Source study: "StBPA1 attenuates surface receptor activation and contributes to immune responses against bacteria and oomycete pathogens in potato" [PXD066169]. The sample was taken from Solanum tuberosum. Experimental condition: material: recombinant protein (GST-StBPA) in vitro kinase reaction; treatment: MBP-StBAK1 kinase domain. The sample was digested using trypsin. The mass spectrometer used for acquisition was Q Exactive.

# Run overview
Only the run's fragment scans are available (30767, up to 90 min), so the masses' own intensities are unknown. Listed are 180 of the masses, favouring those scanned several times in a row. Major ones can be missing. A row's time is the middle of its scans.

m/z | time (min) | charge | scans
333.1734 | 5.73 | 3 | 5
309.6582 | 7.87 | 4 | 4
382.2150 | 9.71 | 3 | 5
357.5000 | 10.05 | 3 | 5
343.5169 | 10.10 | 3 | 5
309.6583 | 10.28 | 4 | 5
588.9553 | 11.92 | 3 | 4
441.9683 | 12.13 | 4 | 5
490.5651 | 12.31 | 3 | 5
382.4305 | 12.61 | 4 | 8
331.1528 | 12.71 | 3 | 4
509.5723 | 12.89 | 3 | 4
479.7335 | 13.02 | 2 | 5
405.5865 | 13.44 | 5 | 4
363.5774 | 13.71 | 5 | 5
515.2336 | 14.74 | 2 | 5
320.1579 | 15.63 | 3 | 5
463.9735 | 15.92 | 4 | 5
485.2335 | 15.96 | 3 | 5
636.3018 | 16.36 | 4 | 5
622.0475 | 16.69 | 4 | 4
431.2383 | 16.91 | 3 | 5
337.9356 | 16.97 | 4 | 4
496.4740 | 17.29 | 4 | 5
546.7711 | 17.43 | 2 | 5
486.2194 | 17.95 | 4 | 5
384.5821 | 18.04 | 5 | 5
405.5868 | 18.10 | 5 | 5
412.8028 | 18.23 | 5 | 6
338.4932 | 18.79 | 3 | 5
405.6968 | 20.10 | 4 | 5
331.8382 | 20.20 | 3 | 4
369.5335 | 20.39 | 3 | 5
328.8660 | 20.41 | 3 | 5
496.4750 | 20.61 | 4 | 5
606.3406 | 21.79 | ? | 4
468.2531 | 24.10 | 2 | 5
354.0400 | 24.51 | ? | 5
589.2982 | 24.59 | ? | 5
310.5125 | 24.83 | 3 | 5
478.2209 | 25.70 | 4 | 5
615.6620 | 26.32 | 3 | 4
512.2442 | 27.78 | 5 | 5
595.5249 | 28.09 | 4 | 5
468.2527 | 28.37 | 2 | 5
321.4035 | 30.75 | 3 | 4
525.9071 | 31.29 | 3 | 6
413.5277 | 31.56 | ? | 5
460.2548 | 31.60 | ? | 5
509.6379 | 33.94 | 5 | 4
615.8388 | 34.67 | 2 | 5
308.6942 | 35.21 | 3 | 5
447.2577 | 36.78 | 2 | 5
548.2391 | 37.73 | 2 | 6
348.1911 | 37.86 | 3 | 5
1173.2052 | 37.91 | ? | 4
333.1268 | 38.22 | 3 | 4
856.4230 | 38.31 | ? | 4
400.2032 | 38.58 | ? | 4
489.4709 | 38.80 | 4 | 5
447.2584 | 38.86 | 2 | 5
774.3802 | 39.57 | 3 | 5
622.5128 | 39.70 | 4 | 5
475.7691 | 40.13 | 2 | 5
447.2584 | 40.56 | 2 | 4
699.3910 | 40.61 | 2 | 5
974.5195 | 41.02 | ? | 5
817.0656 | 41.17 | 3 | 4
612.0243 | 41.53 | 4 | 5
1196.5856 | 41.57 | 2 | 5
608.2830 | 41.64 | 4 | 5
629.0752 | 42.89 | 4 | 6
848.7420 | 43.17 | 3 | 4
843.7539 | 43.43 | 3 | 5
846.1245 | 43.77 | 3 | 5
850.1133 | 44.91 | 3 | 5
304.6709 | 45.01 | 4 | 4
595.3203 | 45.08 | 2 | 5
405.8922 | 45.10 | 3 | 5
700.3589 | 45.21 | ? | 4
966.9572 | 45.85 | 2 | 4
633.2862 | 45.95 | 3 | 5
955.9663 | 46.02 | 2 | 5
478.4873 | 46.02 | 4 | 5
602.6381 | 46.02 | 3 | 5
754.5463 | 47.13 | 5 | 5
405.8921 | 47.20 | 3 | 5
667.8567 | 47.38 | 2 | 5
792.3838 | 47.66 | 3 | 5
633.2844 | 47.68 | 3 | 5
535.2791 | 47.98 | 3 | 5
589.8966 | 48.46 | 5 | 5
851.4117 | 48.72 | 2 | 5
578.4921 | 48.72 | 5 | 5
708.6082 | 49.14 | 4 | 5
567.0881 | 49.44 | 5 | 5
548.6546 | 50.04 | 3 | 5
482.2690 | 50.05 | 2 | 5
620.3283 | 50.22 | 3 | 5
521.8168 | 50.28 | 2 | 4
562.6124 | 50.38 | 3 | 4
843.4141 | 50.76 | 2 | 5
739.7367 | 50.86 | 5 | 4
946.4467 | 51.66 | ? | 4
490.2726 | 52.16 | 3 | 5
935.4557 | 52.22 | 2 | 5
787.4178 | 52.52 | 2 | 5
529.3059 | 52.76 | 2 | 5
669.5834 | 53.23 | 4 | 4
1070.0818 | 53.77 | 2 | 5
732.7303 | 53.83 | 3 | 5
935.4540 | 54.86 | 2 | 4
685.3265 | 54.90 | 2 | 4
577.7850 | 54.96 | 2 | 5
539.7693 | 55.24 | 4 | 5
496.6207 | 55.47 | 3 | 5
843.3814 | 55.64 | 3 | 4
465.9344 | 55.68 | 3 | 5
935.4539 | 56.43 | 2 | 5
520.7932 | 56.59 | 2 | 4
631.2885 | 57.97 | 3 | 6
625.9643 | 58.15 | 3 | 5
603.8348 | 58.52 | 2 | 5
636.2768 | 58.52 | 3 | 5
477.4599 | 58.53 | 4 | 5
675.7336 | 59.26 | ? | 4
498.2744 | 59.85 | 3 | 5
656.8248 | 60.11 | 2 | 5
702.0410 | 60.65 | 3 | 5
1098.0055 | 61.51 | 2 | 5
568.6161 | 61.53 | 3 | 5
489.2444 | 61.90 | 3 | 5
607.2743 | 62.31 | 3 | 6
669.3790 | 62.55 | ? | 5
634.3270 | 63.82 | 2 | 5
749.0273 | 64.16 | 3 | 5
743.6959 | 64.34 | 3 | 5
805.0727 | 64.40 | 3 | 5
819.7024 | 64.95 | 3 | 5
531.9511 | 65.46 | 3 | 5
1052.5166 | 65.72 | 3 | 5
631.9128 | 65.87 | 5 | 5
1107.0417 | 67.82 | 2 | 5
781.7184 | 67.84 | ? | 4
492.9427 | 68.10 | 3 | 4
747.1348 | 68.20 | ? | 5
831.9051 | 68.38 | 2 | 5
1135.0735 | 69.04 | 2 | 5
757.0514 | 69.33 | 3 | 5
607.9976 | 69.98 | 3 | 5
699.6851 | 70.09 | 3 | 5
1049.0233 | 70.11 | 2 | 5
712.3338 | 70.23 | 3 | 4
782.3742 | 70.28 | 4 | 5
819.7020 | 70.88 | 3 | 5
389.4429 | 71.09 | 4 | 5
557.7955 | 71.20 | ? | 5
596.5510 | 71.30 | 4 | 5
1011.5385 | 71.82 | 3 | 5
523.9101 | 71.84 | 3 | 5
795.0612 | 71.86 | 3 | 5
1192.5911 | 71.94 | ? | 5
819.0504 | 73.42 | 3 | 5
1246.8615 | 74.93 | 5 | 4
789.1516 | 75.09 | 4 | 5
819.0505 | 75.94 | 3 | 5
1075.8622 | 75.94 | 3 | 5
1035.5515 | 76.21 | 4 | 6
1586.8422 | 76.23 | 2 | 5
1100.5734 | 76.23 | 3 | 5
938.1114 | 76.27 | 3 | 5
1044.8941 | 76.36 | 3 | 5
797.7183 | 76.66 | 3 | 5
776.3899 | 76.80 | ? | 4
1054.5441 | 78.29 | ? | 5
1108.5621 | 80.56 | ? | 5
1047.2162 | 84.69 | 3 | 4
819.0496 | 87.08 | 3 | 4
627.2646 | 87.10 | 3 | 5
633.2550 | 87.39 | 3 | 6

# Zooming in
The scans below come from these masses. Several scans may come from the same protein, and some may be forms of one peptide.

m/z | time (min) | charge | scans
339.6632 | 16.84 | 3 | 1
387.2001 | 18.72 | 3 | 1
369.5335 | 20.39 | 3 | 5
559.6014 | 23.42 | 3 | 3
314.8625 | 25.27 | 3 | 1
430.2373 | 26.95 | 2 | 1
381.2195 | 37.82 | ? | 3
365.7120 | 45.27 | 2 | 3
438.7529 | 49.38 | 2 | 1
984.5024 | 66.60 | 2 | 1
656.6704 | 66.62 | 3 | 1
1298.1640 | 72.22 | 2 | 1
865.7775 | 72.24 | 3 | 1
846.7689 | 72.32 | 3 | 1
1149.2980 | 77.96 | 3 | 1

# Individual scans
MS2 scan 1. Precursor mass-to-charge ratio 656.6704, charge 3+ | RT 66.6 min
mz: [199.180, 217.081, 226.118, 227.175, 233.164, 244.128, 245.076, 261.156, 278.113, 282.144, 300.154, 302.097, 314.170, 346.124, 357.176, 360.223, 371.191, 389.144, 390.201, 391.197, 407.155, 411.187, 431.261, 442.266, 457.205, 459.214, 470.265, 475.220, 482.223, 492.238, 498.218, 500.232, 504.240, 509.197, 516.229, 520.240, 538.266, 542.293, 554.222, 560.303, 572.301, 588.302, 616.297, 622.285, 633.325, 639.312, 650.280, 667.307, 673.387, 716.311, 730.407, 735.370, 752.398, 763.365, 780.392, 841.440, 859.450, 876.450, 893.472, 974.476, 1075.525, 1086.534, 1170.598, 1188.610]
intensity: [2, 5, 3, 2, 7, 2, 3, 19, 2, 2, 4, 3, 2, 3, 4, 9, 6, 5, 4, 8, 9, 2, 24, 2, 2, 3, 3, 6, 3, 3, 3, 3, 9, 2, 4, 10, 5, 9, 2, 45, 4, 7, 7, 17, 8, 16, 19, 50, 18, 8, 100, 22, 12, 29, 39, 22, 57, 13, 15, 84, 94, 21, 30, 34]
Marked peaks:
y3 360.223
y4 431.261
y5 560.303
y6 673.387
y7 730.407
y8 859.450
y9 974.476
y10 1075.525
y10^2 538.266
y11 1188.610
b2 261.156
b3 390.201
b4 504.240
b5 667.307
b6 780.392
b7 893.472
y2-NH3 244.128
y5-H2O 542.293
y8-H2O 841.440
y11-H2O 1170.598
b5-NH3 650.280
b6-NH3 763.365
b7-NH3 876.450
a2 233.164
a5 639.312
a6 752.398
LL-CO internal 199.180
TD internal 217.081
LL internal 227.175
DE internal 245.076
NY internal 278.113
EGL-H2O internal 282.144
EGL internal 300.154
DEG internal 302.097
LEA internal 314.170
TDE internal 346.124
LEN internal 357.176
GLEA internal 371.191
ENY-H2O internal 389.144
NYL internal 391.197
ENY internal 407.155
LENY internal 520.240
Likeliest peptide: FLENYLLTDEGLEAVNK [high, 99%]

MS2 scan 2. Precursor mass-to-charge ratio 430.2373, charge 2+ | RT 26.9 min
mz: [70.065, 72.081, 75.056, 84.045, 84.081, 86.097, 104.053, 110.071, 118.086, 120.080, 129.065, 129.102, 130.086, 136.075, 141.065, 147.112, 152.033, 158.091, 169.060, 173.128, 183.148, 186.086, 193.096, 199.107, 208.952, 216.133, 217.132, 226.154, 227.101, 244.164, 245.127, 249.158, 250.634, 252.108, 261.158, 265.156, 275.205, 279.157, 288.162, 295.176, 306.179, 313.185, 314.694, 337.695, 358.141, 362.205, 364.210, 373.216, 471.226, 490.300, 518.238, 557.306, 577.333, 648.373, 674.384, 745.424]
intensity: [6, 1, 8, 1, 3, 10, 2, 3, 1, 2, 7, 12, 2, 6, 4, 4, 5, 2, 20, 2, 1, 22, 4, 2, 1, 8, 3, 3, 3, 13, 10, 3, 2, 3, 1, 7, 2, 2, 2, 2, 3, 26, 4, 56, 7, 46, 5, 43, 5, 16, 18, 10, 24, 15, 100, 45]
Marked peaks:
y1 118.086
y2 265.156
y3 362.205
y4 490.300
y5 577.333
y6 674.384
y6^2 337.695
b2 186.086
b2-NH3 169.060
a2 158.091
SK internal 216.133
PF-CO internal 217.132
KP internal 226.154
PF internal 245.127
PSK-H2O internal 295.176
PSK internal 313.185
PSKPF internal 557.306
immonium P 70.065
immonium V 72.081
immonium Q-NH3 84.045
immonium K-NH3 84.081
immonium F 120.080
Likeliest peptide: GQPSKPFV [high, 99%]

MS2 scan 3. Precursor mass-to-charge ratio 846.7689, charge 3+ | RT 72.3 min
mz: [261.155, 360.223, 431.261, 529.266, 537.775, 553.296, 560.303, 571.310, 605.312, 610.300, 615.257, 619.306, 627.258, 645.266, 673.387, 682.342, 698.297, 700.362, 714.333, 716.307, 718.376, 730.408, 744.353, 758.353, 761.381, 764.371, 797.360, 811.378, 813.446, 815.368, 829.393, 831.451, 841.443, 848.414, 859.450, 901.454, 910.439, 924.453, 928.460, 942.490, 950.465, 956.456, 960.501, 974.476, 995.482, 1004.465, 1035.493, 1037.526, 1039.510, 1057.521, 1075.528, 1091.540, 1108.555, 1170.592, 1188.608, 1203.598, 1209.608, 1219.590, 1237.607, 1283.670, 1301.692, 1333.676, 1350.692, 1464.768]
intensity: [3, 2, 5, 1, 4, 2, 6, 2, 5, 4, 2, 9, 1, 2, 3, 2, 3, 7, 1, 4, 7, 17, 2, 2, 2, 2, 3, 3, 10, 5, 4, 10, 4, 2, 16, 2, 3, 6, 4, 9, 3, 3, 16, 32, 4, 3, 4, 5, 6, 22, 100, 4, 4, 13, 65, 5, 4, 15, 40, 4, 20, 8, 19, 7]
Compared with scan 1, the neutral mass is about 570.30 Da heavier. Shared peaks include that scan's y4, y5, y6, y7, y8, y9, y10 and y11. Shifted by that mass: scan 1's b3 to 960.501 (b8 here), b5 to 1237.607 (b10 here), b6 to 1350.692 (b11 here).
Marked peaks:
y2 261.155
y3 360.223
y4 431.261
y5 560.303
y6 673.387
y7 730.408
y8 859.450
y9 974.476
y10 1075.528
y11 1188.608
y12 1301.692
y13 1464.768
b5 571.310
b6 718.376
b8 960.501
b9^2 537.775
b10 1237.607
b10^2 619.306
b11 1350.692
y8-H2O 841.443
y11-H2O 1170.592
y12-H2O 1283.670
b5-H2O 553.296
b6-H2O 700.362
b7-H2O 813.446
b8-H2O 942.490
b9-NH3 1057.521
b9-NH3^2 529.266
b10-H2O 1219.590
b10-H2O^2 610.300
b11-NH3 1333.676
b16-H2O^2 924.453
a10 1209.608
Likeliest peptide: ELAKEFLENYLLTDEGLEAVNK [high, 99%]

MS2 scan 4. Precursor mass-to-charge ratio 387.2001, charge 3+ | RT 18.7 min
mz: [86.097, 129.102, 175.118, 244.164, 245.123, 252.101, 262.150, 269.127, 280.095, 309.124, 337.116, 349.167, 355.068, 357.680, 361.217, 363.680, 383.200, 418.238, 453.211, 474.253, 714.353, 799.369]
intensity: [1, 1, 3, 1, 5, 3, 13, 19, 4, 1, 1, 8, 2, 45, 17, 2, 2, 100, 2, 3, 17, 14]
Marked peaks: none
Likeliest peptide: unidentified

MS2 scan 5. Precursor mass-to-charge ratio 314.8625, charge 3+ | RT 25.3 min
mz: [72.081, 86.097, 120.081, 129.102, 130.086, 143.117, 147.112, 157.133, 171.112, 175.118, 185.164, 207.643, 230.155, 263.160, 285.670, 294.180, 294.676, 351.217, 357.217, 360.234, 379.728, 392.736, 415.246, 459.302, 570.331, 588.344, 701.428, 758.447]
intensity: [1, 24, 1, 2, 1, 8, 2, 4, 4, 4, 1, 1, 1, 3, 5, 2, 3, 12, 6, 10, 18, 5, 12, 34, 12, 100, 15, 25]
Marked peaks:
y1 147.112
y5 588.344
y5^2 294.676
y6 701.428
y6^2 351.217
y7 758.447
y7^2 379.728
y8^2 415.246
y1-H2O 129.102
y1-NH3 130.086
y5-H2O 570.331
y5-H2O^2 285.670
a2 157.133
GI-CO internal 143.117
GI internal 171.112
immonium L/I 86.097
Likeliest peptide: LAGIRIDGK [medium, 65%]; alternatively IQLVRGEK [very low, 30%]
Source protein: Peptidase S9 prolyl oligopeptidase catalytic domain-containing protein (KY290_004460, A0ABQ7WY23), if the peptide is right

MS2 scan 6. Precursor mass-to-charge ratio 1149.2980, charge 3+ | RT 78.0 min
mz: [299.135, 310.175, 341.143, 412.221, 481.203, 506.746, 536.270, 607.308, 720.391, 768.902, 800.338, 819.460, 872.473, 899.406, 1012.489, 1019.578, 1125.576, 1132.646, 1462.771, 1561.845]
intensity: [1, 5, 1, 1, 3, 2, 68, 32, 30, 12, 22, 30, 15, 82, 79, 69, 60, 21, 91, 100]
Marked peaks: none
Likeliest peptide: not identified

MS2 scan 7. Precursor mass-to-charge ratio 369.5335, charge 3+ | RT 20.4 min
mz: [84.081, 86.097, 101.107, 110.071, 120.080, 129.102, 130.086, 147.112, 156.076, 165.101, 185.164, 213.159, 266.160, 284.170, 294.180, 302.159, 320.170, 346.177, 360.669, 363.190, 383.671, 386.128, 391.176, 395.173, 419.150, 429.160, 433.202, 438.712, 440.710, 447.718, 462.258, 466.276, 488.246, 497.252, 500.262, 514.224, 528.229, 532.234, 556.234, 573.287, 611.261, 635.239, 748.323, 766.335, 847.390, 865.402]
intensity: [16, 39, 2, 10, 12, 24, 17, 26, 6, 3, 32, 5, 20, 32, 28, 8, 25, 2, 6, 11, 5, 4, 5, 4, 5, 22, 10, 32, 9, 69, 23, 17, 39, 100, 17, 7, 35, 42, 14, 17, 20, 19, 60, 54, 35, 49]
Marked peaks: none
Likeliest peptide: unknown

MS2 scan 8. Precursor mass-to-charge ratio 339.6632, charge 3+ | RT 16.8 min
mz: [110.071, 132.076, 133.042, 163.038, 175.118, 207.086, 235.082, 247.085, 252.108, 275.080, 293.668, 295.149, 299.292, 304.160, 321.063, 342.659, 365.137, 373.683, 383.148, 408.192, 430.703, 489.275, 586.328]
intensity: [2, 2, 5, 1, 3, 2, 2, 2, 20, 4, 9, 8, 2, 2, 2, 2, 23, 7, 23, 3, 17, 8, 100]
Marked peaks: none
Likeliest peptide: none found

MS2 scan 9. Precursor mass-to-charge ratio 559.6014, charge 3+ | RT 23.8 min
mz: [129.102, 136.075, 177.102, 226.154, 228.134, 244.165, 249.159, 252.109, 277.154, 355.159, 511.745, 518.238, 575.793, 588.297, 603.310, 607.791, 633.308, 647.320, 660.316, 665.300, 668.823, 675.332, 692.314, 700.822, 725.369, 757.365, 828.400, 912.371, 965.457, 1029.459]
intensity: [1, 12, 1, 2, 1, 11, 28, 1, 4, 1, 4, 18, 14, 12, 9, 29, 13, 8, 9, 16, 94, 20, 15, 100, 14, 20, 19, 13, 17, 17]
Marked peaks: none
Likeliest peptide: no reliable match

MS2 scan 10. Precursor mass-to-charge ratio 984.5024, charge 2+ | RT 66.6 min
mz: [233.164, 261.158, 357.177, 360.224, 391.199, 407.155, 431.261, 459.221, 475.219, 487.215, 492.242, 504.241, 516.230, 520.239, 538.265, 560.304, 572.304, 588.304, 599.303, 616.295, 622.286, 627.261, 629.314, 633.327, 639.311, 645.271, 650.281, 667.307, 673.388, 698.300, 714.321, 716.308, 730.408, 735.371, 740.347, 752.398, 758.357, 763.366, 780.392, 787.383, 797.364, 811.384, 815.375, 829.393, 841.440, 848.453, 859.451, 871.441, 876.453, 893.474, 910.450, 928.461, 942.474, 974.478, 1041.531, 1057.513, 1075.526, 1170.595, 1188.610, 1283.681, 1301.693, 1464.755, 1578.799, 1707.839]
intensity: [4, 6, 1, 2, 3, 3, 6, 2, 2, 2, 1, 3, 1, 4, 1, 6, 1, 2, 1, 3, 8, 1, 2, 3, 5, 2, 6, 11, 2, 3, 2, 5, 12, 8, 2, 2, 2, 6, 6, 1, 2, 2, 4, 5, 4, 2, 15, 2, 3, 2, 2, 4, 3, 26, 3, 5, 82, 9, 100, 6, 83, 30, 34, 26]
The same neutral mass as scan 1, at another charge and at about the same time. Recurring here: scan 1's y5, y6, y7, y8, y9, y10, y10^2 and y11.
Marked peaks:
y3 360.224
y4 431.261
y5 560.304
y6 673.388
y7 730.408
y8 859.451
y9 974.478
y10 1075.526
y10^2 538.265
y11 1188.610
y12 1301.693
y13 1464.755
y14 1578.799
b2 261.158
b4 504.241
b5 667.307
b6 780.392
b7 893.474
b15 1707.839
y8-H2O 841.440
y10-H2O 1057.513
y11-H2O 1170.595
y12-H2O 1283.681
b4-NH3 487.215
b5-NH3 650.281
b6-NH3 763.366
b7-NH3 876.453
a2 233.164
a5 639.311
a6 752.398
LEN internal 357.177
NYL internal 391.199
ENY internal 407.155
LENY internal 520.239
Likeliest peptide: FLENYLLTDEGLEAVNK [high, 99%]

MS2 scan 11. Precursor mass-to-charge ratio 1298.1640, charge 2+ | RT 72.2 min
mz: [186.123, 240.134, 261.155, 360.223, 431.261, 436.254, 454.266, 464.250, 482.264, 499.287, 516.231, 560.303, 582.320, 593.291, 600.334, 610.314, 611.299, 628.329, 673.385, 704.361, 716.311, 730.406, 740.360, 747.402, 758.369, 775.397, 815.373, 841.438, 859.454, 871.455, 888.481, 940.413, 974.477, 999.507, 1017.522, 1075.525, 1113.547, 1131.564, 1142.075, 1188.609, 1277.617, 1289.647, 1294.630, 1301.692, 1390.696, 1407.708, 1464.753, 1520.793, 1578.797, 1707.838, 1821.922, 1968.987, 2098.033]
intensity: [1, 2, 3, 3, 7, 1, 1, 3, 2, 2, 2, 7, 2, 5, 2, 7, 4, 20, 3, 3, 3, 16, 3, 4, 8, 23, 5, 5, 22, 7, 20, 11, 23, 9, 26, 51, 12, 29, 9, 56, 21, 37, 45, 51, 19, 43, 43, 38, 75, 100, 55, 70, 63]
Compared with scan 3, the neutral mass is about 57.03 Da heavier. The peaks in common include scan 3's y6, y7, y8, y9, y10, y11, y12 and y13. Shifted by that mass: that scan's b5 to 628.329, b6 to 775.397, b8 to 1017.522, b10 to 1294.630, b11 to 1407.708.
Marked peaks:
y2 261.155
y3 360.223
y4 431.261
y5 560.303
y6 673.385
y7 730.406
y8 859.454
y9 974.477
y10 1075.525
y11 1188.609
y12 1301.692
y13 1464.753
y14 1578.797
y15 1707.838
b4 499.287
b5 628.329
b6 775.397
b7 888.481
b8 1017.522
b9 1131.564
b10 1294.630
b11 1407.708
b11^2 704.361
b12 1520.793
y8-H2O 841.438
b4-NH3 482.264
b5-H2O 610.314
b5-NH3 611.299
b6-NH3 758.369
b7-NH3 871.455
b8-H2O 999.507
b9-H2O 1113.547
b11-NH3 1390.696
a5 600.334
a6 747.402
precursor-NH3^2 1289.647
Likeliest peptide: ELAK(cam)EFLENYLLTDEGLEAVNK [low, 60%]; alternatively E(cam)LAKEFLENYLLTDEGLEAVNK [very low, 5%]; alternatively (cam)-ELAKEFLENYLLTDEGLEAVNK [very low, 5%]

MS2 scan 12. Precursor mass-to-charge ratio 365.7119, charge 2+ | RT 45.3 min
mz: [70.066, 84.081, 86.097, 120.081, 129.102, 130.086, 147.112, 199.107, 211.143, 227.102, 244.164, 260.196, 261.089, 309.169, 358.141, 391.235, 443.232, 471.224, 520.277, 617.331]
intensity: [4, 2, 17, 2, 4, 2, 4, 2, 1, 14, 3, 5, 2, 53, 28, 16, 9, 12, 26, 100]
Marked peaks: none
Likeliest peptide: unassigned

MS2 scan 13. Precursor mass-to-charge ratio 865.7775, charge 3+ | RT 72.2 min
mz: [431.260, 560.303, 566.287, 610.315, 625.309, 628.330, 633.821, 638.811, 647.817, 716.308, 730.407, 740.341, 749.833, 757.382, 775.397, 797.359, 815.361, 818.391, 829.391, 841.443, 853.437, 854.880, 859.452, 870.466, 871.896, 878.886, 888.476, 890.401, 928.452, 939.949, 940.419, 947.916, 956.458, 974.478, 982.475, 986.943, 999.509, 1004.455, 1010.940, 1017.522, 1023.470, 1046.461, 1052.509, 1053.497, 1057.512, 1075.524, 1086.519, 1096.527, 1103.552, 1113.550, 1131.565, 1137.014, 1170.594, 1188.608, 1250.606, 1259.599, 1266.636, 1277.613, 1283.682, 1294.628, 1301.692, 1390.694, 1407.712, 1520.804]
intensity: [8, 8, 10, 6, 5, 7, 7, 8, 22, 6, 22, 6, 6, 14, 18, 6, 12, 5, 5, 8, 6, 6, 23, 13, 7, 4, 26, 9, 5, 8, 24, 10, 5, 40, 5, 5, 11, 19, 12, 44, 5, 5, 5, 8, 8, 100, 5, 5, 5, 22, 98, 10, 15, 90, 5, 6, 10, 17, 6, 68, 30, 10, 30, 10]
Compared with scan 3, the neutral mass is about 57.03 Da heavier. Recurring here: scan 3's y4, y5, y7, y8, y9, y10, y11 and y12. Shifted by that mass, divided by the ion's charge: scan 3's b5 to 628.330, b6 to 775.397, b8 to 1017.522, b9^2 to 566.287, b10 to 1294.628.
Marked peaks:
y4 431.260
y5 560.303
y7 730.407
y8 859.452
y9 974.478
y10 1075.524
y11 1188.608
y12 1301.692
b5 628.330
b6 775.397
b7 888.476
b8 1017.522
b9 1131.565
b9^2 566.287
b10 1294.628
b10^2 647.817
b11 1407.712
b12 1520.804
y8-H2O 841.443
y9-H2O 956.458
y10-H2O 1057.512
y11-H2O 1170.594
y12-H2O 1283.682
b5-H2O 610.315
b6-H2O 757.382
b7-H2O 870.466
b8-H2O 999.509
b9-H2O 1113.550
b10-NH3 1277.613
b10-H2O^2 638.811
b11-NH3 1390.694
a10 1266.636
Likeliest peptide: ELAK(cam)EFLENYLLTDEGLEAVNK [low, 55%]; alternatively ELAKE(cam)FLENYLLTDEGLEAVNK [very low, 10%]; alternatively E(cam)LAKEFLENYLLTDEGLEAVNK [very low, 5%]

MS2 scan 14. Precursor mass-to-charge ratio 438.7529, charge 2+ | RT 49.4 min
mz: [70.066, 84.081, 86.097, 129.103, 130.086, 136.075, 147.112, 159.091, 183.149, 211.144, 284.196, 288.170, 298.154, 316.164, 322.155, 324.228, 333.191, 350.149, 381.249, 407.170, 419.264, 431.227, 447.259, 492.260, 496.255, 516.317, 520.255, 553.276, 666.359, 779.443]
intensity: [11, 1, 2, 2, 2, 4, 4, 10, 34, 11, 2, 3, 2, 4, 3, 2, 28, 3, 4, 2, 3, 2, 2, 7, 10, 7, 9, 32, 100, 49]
Marked peaks:
y1 147.112
y2 333.191
y3 496.255
y5 666.359
b2 211.144
b4 381.249
y1-H2O 129.103
y1-NH3 130.086
y2-NH3 316.164
a2 183.149
YW-CO internal 322.155
YW internal 350.149
PVAY internal 431.227
VAYW internal 520.255
immonium P 70.066
immonium K-NH3 84.081
immonium L/I 86.097
immonium Y 136.075
immonium W 159.091
Likeliest peptide: IPVAYWK [fairly high, 95%]
Source protein: Glycosyl transferase CAP10 domain-containing protein (KY290_029365, A0ABQ7ULT0)

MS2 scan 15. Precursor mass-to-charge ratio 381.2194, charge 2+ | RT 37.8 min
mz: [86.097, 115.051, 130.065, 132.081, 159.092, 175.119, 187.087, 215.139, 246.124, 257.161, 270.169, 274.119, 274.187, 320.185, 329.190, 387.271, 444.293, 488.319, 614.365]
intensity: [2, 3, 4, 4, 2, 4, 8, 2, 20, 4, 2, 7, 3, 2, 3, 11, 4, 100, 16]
Marked peaks:
y1 175.119
y2 274.187
y3 387.271
y4 488.319
b3 274.119
y2-NH3 257.161
a3 246.124
TI internal 215.139
immonium L/I 86.097
Likeliest peptide: MAATIVR [low, 60%]
Source protein: Arogenate dehydratase (KY290_008747, A0ABQ7W9A1), if the peptide is right

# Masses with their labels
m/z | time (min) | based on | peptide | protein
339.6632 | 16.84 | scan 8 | not assigned | -
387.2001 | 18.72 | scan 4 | not assigned | -
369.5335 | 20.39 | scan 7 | not assigned | -
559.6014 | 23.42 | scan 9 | not assigned | -
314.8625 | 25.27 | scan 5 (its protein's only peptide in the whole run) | LAGIRIDGK (uncertain) | Peptidase S9 prolyl oligopeptidase catalytic domain-containing protein (A0ABQ7WY23), if the peptide is right (rests on one peptide)
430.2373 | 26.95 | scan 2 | GQPSKPFV | -
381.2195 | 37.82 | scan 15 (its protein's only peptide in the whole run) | MAATIVR (uncertain) | Arogenate dehydratase (A0ABQ7W9A1), if the peptide is right (rests on one peptide)
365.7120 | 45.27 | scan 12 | not assigned | -
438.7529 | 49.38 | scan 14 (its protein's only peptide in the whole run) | IPVAYWK | Glycosyl transferase CAP10 domain-containing protein (A0ABQ7ULT0) (rests on one peptide)
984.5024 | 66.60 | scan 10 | FLENYLLTDEGLEAVNK | -
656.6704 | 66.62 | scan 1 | FLENYLLTDEGLEAVNK | -
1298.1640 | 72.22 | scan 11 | ELAK(cam)EFLENYLLTDEGLEAVNK (uncertain) | -
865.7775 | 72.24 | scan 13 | ELAK(cam)EFLENYLLTDEGLEAVNK (uncertain) | -
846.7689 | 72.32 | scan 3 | ELAKEFLENYLLTDEGLEAVNK | -
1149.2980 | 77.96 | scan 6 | not assigned | -